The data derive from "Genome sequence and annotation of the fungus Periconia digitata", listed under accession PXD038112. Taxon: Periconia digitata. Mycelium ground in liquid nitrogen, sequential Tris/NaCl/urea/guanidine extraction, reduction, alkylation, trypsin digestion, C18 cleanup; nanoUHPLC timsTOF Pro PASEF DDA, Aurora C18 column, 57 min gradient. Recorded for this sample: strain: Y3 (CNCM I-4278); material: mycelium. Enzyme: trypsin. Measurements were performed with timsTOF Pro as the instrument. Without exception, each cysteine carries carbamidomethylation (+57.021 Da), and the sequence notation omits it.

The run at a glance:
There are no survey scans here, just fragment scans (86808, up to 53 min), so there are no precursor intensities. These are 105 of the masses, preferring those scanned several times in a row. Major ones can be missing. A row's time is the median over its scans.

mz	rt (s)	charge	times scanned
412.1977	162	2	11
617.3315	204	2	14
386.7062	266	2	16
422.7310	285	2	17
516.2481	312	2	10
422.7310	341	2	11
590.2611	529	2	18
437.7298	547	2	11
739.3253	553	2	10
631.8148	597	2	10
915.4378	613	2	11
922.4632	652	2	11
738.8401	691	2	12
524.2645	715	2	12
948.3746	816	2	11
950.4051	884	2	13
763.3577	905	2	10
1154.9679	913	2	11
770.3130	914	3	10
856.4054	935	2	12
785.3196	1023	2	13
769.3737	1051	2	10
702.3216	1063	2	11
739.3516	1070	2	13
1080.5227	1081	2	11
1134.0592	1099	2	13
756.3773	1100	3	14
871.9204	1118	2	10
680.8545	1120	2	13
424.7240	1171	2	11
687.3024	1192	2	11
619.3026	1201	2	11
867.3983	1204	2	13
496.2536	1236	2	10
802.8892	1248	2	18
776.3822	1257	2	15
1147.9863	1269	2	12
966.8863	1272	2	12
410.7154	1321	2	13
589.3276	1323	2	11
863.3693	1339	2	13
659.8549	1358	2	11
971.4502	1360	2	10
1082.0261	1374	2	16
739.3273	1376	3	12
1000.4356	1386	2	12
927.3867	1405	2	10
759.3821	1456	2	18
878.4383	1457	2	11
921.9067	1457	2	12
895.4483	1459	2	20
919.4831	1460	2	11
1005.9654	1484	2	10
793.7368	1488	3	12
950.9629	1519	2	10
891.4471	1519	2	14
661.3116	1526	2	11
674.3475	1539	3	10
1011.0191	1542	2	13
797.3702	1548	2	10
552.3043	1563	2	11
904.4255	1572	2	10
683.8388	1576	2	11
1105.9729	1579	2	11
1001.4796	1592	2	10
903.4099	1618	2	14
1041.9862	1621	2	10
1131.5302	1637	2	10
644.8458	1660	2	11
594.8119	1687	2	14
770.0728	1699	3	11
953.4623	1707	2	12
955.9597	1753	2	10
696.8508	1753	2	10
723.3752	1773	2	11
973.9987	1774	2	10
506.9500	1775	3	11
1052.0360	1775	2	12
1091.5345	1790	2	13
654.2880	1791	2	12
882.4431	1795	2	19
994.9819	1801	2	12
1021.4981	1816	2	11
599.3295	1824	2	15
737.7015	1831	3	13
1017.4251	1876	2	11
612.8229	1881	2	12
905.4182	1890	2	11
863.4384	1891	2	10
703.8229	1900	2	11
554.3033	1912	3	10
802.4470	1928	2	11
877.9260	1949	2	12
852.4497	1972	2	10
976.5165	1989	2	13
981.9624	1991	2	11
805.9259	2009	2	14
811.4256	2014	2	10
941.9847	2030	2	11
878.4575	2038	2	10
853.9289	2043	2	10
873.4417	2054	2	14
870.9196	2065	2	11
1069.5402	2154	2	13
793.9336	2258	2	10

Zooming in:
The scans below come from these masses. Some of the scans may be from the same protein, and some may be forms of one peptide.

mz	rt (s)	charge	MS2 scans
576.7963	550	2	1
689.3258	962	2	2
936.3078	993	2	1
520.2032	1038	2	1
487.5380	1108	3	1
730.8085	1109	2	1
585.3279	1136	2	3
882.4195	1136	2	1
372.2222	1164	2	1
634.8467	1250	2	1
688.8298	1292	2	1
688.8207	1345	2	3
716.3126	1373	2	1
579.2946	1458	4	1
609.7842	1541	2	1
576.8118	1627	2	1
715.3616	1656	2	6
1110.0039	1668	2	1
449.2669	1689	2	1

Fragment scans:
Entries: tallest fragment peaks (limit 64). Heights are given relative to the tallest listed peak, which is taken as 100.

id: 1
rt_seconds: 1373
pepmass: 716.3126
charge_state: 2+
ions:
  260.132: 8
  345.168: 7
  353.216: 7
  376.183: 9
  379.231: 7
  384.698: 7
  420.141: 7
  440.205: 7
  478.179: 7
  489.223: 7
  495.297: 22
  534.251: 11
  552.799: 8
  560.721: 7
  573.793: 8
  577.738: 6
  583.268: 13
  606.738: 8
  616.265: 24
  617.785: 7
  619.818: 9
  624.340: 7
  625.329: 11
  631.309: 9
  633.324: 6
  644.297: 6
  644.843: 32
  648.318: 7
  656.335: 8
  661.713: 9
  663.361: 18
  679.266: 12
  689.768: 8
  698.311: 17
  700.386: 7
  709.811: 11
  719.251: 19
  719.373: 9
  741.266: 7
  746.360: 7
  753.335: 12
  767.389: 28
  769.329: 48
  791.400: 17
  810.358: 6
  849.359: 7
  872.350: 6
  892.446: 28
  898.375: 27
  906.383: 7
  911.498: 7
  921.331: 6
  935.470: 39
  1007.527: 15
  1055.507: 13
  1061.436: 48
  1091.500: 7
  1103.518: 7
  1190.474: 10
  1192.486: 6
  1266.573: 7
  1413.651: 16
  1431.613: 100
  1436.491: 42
Assigned peaks:
534.251	b5
583.268	y5
769.329	y7
849.359	b8
898.375	y8
1061.436	y9
1190.474	y10
1431.613	precursor
Call: AGLEYEGEFDSSK
Probability correct: 90%
Lower-ranked matches: none close

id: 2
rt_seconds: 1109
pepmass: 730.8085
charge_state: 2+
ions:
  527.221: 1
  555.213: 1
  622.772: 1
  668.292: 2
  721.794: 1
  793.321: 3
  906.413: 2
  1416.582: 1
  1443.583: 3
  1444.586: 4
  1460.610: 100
Assigned peaks:
555.213	b5
622.772	y10^2
668.292	b6
721.794	precursor-H2O^2
793.321	y6
906.413	y7
1460.610	precursor
Call: SESNHLWEMDGR
Probability correct: 90%
Lower-ranked matches: none close

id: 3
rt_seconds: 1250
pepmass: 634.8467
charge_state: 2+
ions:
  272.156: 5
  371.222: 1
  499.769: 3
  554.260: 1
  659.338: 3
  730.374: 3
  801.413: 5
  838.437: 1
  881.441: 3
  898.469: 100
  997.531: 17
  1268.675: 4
Assigned peaks:
272.156	b3
371.222	b4
659.338	y5
730.374	y6
801.413	y7
881.441	y8-NH3
898.469	y8
997.531	y9
1268.675	precursor
Call: TGIVPAANQIER
Probability correct: 90%
Lower-ranked matches: none close

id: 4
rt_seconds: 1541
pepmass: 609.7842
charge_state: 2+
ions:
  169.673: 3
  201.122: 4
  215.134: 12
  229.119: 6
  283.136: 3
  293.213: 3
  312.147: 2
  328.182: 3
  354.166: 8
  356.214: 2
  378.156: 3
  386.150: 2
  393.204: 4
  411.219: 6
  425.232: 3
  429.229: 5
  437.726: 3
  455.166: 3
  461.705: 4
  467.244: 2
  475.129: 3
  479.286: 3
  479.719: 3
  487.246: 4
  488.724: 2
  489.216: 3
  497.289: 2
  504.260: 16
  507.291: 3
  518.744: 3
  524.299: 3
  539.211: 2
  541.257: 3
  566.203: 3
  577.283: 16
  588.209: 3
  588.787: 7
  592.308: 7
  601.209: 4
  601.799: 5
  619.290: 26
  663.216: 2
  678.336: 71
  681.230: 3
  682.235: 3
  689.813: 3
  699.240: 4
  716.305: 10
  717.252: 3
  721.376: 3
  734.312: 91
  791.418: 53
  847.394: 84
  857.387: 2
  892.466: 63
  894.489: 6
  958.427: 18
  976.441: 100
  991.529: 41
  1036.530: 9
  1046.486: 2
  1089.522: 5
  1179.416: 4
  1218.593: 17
Assigned peaks:
215.134	a2
354.166	b3-H2O
356.214	int. IEL
467.244	b4-H2O
475.129	int. DDED
479.719	y8-H2O^2
488.724	y8^2
504.260	y4
619.290	y5
716.305	y6-H2O
734.312	y6
847.394	y7
958.427	y8-H2O
976.441	y8
1089.522	y9
Call: EIELDDEDLK
Probability correct: 99%
Lower-ranked matches: none close
Probable co-eluting peptide: EVVTLTSDLSR (2+, m/z 610.32): b3 328.182, b4 429.229, y6 678.336, y7 791.418, y8 892.466, y9 991.529

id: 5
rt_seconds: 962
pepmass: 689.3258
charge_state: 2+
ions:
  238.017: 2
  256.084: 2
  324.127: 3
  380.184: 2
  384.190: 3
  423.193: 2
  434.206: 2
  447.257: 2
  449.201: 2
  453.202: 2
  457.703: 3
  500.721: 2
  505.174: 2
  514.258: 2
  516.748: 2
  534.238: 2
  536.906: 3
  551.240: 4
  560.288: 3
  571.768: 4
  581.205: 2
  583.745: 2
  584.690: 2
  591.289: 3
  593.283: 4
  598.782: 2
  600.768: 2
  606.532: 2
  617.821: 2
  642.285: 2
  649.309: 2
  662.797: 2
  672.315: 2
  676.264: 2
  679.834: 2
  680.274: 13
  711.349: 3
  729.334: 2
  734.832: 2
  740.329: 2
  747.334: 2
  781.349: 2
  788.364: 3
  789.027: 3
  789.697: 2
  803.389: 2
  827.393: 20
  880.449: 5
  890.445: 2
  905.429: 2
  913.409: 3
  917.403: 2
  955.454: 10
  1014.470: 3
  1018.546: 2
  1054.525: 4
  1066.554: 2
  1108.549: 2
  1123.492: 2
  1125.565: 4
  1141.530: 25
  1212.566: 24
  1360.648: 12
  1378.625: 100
Assigned peaks:
324.127	b3
423.193	b4
449.201	b8-NH3^2
457.703	b8^2
534.238	b5-NH3
593.283	y5
827.393	y7
955.454	y8
1054.525	y9
1108.549	y10-NH3
1125.565	y10
1141.530	b10
1212.566	b11
Call: DHAVQPHEVQAF
Probability correct: 99%
Lower-ranked matches: none close

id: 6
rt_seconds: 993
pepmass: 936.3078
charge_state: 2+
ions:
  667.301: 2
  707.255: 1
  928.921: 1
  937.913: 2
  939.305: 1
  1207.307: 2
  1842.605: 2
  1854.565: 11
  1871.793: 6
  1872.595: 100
Assigned peaks: none
Call: no peptide assigned

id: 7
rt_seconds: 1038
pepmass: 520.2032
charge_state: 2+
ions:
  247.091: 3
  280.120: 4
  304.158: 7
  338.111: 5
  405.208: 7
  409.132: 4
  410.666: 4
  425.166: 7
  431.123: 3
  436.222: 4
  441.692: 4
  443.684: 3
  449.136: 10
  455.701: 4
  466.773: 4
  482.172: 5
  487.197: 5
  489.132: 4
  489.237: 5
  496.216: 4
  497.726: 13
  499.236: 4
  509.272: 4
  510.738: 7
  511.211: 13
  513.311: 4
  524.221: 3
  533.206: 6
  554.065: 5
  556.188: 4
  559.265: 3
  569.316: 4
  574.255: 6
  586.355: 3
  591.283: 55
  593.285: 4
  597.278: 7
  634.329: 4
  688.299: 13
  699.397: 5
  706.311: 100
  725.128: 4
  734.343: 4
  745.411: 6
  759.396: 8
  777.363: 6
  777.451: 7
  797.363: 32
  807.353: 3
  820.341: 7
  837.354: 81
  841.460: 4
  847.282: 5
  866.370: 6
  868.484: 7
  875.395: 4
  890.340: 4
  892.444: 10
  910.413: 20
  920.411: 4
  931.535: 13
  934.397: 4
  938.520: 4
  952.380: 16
Assigned peaks:
304.158	y2
405.208	y3
410.666	y6-NH3^2
431.123	b4-H2O
449.136	b4
511.211	precursor-H2O^2
574.255	y4-NH3
591.283	y4
688.299	y5-H2O
706.311	y5
820.341	y6-NH3
837.354	y6
847.282	b7-H2O
952.380	y7
Call: SDMDWTER
Probability correct: 99%
Lower-ranked matches: none close

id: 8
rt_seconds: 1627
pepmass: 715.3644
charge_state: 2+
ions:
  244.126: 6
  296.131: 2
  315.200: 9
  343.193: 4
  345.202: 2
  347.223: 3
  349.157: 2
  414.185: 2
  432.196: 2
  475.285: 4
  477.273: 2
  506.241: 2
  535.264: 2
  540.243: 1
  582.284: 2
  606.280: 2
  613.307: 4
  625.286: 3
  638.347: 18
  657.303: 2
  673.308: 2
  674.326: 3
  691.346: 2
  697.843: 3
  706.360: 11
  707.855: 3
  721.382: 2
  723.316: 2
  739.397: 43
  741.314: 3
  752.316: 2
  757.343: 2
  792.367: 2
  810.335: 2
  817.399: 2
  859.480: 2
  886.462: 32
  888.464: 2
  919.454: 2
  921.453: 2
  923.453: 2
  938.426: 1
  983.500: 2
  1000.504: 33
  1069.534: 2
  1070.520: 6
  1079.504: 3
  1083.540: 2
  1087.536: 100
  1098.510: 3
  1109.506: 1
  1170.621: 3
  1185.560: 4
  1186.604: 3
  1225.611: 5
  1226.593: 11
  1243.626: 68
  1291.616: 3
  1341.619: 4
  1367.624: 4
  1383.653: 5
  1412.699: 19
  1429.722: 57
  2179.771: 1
Assigned peaks:
244.126	b3
315.200	a4
343.193	b4
347.223	y3
475.285	y4
535.264	y9-H2O^2
540.243	int. FTYQ
613.307	y11-H2O^2
638.347	y5
706.360	precursor-H2O^2
721.382	y6-H2O
739.397	y6
886.462	y7
938.426	b9-NH3
1000.504	y8
1069.534	y9-H2O
1087.536	y9
1186.604	y10
1225.611	y11-H2O
1226.593	y11-NH3
1243.626	y11
1429.722	precursor
Call: SVGVSNFTYQSLK
Probability correct: 99%
Lower-ranked matches: none close

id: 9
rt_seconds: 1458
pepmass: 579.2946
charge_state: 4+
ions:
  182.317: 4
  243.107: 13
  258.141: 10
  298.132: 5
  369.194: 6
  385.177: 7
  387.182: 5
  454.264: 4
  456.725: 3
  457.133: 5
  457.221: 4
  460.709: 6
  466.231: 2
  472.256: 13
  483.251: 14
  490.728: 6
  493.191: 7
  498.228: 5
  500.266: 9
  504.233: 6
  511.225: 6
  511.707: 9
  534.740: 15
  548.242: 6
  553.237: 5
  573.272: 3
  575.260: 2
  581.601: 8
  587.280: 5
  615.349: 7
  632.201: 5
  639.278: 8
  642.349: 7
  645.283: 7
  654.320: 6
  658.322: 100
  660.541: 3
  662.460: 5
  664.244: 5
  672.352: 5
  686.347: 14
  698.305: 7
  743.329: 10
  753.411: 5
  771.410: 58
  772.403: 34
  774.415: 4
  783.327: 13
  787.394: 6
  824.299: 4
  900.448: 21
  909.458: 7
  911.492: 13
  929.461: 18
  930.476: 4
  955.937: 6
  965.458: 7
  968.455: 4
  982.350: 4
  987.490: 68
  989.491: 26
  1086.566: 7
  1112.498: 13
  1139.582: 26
Assigned peaks: none
Call: none found

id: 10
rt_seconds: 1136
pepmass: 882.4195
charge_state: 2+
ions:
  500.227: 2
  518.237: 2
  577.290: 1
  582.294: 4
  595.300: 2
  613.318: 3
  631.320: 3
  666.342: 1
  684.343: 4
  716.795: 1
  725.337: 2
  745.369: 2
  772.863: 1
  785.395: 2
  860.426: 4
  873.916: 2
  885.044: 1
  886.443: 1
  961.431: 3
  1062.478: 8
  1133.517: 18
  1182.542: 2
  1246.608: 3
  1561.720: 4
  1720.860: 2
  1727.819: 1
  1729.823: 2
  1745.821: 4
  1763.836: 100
Assigned peaks:
500.227	b5-H2O
518.237	b5
582.294	y5
613.318	b6-H2O
631.320	b6
684.343	b7-H2O
745.369	y6
772.863	y14-NH3^2
785.395	b8-H2O
873.916	precursor-NH3^2
886.443	b9-H2O
961.431	y8
1062.478	y9
1133.517	y10
1182.542	b11
1246.608	y11
1561.720	y14
1763.836	precursor
Call: TTIDSIATTDYPNSHK
Probability correct: 90%
Lower-ranked matches: none close

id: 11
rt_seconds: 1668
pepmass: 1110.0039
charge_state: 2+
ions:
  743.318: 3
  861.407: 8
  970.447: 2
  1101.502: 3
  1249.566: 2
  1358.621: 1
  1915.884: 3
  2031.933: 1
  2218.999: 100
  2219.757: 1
Assigned peaks:
743.318	b7
861.407	y7
970.447	b9
1101.502	precursor-NH3^2
1249.566	y11
1915.884	y17
2218.999	precursor
Call: TSDPNEVNIDSSVPNSETWK
Probability correct: 60%
Lower-ranked matches: something else (40%)

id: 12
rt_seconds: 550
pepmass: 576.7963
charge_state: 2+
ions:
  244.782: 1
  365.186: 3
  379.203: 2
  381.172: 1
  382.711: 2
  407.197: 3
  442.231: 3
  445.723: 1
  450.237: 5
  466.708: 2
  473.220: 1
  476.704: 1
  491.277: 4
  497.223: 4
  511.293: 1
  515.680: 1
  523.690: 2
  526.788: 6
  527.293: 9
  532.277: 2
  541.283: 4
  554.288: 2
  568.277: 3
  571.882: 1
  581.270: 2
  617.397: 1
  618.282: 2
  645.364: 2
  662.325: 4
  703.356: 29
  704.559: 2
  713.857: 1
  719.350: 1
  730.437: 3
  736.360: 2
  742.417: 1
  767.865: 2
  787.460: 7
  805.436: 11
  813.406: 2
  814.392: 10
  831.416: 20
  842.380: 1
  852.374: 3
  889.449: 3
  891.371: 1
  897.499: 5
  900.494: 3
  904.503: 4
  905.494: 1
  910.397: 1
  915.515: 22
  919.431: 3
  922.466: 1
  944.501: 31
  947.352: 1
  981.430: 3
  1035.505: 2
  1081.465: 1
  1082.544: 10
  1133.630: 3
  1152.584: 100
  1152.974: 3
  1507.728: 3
Assigned peaks:
450.237	b4
491.277	y5
532.277	y10-H2O^2
541.283	y10^2
568.277	precursor-NH3^2
662.325	b6
703.356	y7
813.406	y8-H2O
814.392	y8-NH3
831.416	y8
944.501	y9
Call: AHIQPDSGLSK
Probability correct: 99%
Lower-ranked matches: none close

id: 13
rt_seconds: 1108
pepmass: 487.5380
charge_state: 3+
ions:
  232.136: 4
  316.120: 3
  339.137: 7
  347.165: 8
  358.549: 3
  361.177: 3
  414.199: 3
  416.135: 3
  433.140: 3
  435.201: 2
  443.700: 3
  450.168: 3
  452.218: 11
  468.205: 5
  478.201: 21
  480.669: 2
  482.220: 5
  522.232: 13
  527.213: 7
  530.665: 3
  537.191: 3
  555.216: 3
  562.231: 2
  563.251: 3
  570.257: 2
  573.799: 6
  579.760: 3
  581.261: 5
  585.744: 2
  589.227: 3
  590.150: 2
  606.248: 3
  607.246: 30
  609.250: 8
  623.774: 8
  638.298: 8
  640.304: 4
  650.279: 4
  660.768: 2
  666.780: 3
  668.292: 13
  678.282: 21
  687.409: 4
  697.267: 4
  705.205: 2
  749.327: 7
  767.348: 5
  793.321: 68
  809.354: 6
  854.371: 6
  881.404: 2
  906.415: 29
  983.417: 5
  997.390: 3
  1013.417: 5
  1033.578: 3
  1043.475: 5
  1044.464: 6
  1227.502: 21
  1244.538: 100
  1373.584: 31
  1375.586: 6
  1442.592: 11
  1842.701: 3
The same neutral mass as scan 2, in a different charge state and at about the same time. Shared peaks include that scan's b5, b6, y6 and y7.
Assigned peaks:
232.136	y2
339.137	int. SNH
347.165	y3
478.201	y4
522.232	y8^2
527.213	a5
537.191	b5-H2O
555.216	b5
570.257	y9-H2O^2
589.227	y5-H2O
606.248	b10-H2O^2
607.246	y5
640.304	a6
650.279	b6-H2O
668.292	b6
678.282	y11-H2O^2
793.321	y6
854.371	b7
906.415	y7
983.417	b8
1043.475	y8
1227.502	y10-NH3
1244.538	y10
1373.584	y11
Call: SESNHLWEMDGR
Probability correct: 99%
Lower-ranked matches: none close

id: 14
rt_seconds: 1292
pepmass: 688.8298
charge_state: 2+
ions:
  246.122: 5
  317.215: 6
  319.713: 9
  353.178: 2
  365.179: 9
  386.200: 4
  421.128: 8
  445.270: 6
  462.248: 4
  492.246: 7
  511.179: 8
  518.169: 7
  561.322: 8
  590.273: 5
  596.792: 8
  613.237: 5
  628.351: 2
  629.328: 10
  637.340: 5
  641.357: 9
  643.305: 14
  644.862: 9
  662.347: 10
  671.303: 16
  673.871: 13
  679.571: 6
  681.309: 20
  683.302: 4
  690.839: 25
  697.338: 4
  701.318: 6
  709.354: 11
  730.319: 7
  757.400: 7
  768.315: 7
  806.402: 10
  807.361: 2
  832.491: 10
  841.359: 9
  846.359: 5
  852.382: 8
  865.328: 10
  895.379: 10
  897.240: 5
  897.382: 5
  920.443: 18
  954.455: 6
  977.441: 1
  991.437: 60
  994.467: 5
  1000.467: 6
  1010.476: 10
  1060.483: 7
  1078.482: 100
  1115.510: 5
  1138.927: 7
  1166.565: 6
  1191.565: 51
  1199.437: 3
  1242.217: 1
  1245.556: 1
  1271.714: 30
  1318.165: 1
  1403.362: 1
Assigned peaks:
386.200	b4
462.248	y4
561.322	y5
683.302	b7-H2O
897.382	b9-H2O
991.437	y9
1010.476	b10-H2O
1060.483	y10-H2O
1078.482	y10
1115.510	b11
1191.565	y11
Call: GQLSADEDVLSDK
Probability correct: 99%
Lower-ranked matches: none close

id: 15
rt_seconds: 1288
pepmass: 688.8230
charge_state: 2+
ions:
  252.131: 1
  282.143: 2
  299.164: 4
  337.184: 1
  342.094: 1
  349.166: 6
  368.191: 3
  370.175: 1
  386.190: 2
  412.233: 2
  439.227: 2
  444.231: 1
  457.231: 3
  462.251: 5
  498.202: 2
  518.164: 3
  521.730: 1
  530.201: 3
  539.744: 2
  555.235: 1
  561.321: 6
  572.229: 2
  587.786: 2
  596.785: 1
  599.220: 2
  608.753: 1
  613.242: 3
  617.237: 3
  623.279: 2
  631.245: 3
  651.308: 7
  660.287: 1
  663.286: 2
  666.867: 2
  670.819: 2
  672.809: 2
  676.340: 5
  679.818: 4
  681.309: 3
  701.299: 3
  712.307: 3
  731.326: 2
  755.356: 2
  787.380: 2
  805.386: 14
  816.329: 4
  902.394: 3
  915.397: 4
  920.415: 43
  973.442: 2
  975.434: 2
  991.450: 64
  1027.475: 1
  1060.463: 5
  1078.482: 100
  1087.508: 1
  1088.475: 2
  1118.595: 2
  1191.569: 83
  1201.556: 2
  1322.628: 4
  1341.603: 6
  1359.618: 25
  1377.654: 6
Same precursor as scan 14 and at about the same time. Recurring here: scan 14's y4, y5, y9, y10 and y11.
Assigned peaks:
282.143	b3-NH3
299.164	b3
349.166	y3
368.191	b4-H2O
439.227	b5-H2O
457.231	b5
462.251	y4
539.744	y10^2
555.235	b6-NH3
561.321	y5
651.308	y12-H2O^2
676.340	y6
679.818	precursor-H2O^2
701.299	b7
787.380	y7-H2O
805.386	y7
816.329	b8
902.394	y8-H2O
915.397	b9
920.415	y8
973.442	y9-H2O
991.450	y9
1060.463	y10-H2O
1078.482	y10
1191.569	y11
Call: GQLSADEDVLSDK
Probability correct: 99%
Lower-ranked matches: none close

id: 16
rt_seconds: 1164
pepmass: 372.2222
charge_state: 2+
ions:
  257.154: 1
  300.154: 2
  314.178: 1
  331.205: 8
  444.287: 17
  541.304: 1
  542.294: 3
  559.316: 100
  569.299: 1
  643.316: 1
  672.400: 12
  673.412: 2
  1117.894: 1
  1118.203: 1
Assigned peaks:
300.154	b3
314.178	y3-NH3
331.205	y3
444.287	y4
541.304	y5-H2O
542.294	y5-NH3
559.316	y5
672.400	y6
Call: ALDLGVR
Probability correct: 99%
Lower-ranked matches: none close

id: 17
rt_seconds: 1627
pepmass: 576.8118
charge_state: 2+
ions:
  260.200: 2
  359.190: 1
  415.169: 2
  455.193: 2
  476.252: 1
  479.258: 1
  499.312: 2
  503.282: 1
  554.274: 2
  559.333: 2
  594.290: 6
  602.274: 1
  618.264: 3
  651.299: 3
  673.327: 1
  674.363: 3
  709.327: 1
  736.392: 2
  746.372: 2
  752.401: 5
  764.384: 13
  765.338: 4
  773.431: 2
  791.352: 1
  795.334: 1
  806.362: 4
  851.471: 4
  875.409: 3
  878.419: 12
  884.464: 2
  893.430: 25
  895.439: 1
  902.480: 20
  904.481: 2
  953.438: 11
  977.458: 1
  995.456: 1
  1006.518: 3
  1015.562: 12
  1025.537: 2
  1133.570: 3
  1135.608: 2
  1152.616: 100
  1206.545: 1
Assigned peaks:
260.200	y2
479.258	b4
559.333	y5
594.290	b5
651.299	b6
674.363	y6
736.392	a7
746.372	b7-H2O
764.384	b7
773.431	y7
875.409	b8-H2O
884.464	y8-H2O
893.430	b8
902.480	y8
1006.518	b9
1015.562	y9
1152.616	precursor
Call: HLEVDGIEIK
Probability correct: 99%
Lower-ranked matches: none close

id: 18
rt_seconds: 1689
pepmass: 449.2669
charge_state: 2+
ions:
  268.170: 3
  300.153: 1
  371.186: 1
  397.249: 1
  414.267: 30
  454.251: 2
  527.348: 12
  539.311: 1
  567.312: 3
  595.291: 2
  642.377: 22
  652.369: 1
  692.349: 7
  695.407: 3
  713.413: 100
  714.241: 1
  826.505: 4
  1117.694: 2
Assigned peaks:
300.153	int. LAD
371.186	b4
397.249	y4-NH3
414.267	y4
527.348	y5
642.377	y6
695.407	y7-H2O
713.413	y7
826.505	y8
Call: ALADIPGLK
Probability correct: 99%
Lower-ranked matches: none close

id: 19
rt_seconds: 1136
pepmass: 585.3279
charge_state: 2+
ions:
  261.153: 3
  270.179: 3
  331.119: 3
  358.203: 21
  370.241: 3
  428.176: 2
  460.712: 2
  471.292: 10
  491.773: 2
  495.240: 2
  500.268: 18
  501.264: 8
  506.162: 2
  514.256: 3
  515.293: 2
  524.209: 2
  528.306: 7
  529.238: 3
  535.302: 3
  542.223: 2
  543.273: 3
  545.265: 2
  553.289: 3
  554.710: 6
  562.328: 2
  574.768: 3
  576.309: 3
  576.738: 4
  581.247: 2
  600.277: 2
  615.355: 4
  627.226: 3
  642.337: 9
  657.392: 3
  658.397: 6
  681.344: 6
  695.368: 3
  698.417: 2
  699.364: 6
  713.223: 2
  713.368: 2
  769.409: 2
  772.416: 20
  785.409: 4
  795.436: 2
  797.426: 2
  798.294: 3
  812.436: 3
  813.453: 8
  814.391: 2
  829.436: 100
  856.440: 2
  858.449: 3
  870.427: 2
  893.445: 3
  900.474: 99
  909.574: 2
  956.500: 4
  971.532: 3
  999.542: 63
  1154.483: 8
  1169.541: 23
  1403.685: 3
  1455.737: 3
Assigned peaks:
261.153	y2
270.179	b3
358.203	y3
471.292	y4
500.268	y10^2
657.392	y6
681.344	b8-H2O
699.364	b8
772.416	y7
812.436	b9
829.436	y8
900.474	y9
999.542	y10
Call: AVVAGDSVLPNK
Probability correct: 99%
Lower-ranked matches: none close

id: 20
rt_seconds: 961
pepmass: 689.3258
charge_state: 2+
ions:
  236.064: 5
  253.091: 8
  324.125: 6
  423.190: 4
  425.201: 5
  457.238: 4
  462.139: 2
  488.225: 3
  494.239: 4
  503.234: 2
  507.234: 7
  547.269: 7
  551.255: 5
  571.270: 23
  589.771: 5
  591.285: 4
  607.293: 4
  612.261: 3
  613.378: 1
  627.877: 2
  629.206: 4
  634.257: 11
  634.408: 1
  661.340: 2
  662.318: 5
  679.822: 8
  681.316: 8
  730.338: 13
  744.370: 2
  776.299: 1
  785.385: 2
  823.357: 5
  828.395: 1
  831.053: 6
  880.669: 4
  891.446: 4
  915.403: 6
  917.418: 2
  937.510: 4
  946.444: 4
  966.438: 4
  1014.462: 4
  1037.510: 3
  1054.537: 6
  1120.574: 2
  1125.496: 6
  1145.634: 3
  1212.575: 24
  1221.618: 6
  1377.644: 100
The same precursor as scan 5 and at about the same time. Recurring here: that scan's b3, b4, b11 and y9.
Assigned peaks:
253.091	b2
324.125	b3
423.190	b4
507.234	b9^2
551.255	b5
571.270	b10^2
591.285	int. PHEVQ
662.318	int. PHEVQA
730.338	y6
1037.510	y9-NH3
1054.537	y9
1212.575	b11
1377.644	precursor
Call: DHAVQPHEVQAF
Probability correct: 99%
Lower-ranked matches: none close

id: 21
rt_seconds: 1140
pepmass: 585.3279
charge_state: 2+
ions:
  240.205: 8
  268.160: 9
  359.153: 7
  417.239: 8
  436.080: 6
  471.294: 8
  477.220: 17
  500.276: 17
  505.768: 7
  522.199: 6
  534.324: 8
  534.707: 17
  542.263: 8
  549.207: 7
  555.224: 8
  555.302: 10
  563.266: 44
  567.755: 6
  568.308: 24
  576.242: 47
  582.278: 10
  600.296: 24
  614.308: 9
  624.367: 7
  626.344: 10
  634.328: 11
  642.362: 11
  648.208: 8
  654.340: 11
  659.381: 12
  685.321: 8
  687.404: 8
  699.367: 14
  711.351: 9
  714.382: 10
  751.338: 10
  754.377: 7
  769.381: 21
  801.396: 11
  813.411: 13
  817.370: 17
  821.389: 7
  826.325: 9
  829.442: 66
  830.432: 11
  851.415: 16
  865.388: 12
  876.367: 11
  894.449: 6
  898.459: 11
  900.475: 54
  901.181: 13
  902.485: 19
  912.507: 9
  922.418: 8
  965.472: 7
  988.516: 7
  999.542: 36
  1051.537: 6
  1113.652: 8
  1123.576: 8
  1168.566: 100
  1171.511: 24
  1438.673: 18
Same precursor as scan 19 and at about the same time. Shared peaks include that scan's b8, y4, y8, y9, y10 and y10^2.
Assigned peaks:
359.153	int. GDSV
471.294	y4
500.276	y10^2
582.278	b7-H2O
600.296	b7
699.367	b8
829.442	y8
900.475	y9
999.542	y10
Call: AVVAGDSVLPNK
Probability correct: 90%
Lower-ranked matches: none close

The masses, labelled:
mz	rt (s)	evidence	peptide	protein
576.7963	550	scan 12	AHIQPDSGLSK	Ubiquitin carboxyl-terminal hydrolase (A0A9W4XEG6)
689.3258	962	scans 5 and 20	DHAVQPHEVQAF	chitin synthase (A0A9W4XER9)
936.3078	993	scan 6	unknown	-
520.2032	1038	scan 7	SDMDWTER	TLC domain-containing protein (A0A9W4XJ30)
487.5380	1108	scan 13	SESNHLWEMDGR	Ubiquitin carboxyl-terminal hydrolase (A0A9W4XEG6)
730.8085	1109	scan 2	SESNHLWEMDGR	Ubiquitin carboxyl-terminal hydrolase (A0A9W4XEG6)
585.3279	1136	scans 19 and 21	AVVAGDSVLPNK	TLC domain-containing protein (A0A9W4XJ30)
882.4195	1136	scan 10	TTIDSIATTDYPNSHK	chitin synthase (A0A9W4XER9)
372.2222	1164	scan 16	ALDLGVR	Ubiquitin carboxyl-terminal hydrolase (A0A9W4XEG6)
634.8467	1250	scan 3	TGIVPAANQIER	NADP-dependent oxidoreductase domain-containing protein (A0A9W4UC70)
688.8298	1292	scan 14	GQLSADEDVLSDK	Ubiquitin carboxyl-terminal hydrolase (A0A9W4XEG6)
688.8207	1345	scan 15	GQLSADEDVLSDK	Ubiquitin carboxyl-terminal hydrolase (A0A9W4XEG6)
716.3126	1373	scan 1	AGLEYEGEFDSSK	chitin synthase (A0A9W4XER9)
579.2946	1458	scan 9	unknown	-
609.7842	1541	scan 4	EIELDDEDLK	NADP-dependent oxidoreductase domain-containing protein (A0A9W4UC70)
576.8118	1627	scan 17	HLEVDGIEIK	TLC domain-containing protein (A0A9W4XJ30)
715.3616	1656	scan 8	SVGVSNFTYQSLK	NADP-dependent oxidoreductase domain-containing protein (A0A9W4UC70)
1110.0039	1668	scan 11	TSDPNEVNIDSSVPNSETWK (uncertain)	NADP-dependent oxidoreductase domain-containing protein (A0A9W4UC70), if the peptide is right
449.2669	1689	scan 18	ALADIPGLK	NADP-dependent oxidoreductase domain-containing protein (A0A9W4UC70)

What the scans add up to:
- Scans 1, 5, 10 and 20: 3 peptides of chitin synthase (PDIGIT_LOCUS2086, A0A9W4XER9). These scans cover residues 689-704, 733-744 and 1152-1164 of its 1206 residues.
- Scans 2, 12, 13, 14, 15 and 16: 4 peptides of Ubiquitin carboxyl-terminal hydrolase (PDIGIT_LOCUS1918, A0A9W4XEG6). These scans cover residues 98-108, 163-174 and 182-201 of its 227 residues.
- Scans 3, 4, 8 and 18: 4 peptides of NADP-dependent oxidoreductase domain-containing protein (PDIGIT_LOCUS5697, A0A9W4UC70). These scans cover residues 64-72, 164-176, 182-193 and 277-286 of its 331 residues. Scan 11 may belong here too.
- Scans 7, 17, 19 and 21: 3 peptides of TLC domain-containing protein (PDIGIT_LOCUS3374, A0A9W4XJ30). These scans cover residues 221-228, 351-362 and 482-491 of its 507 residues.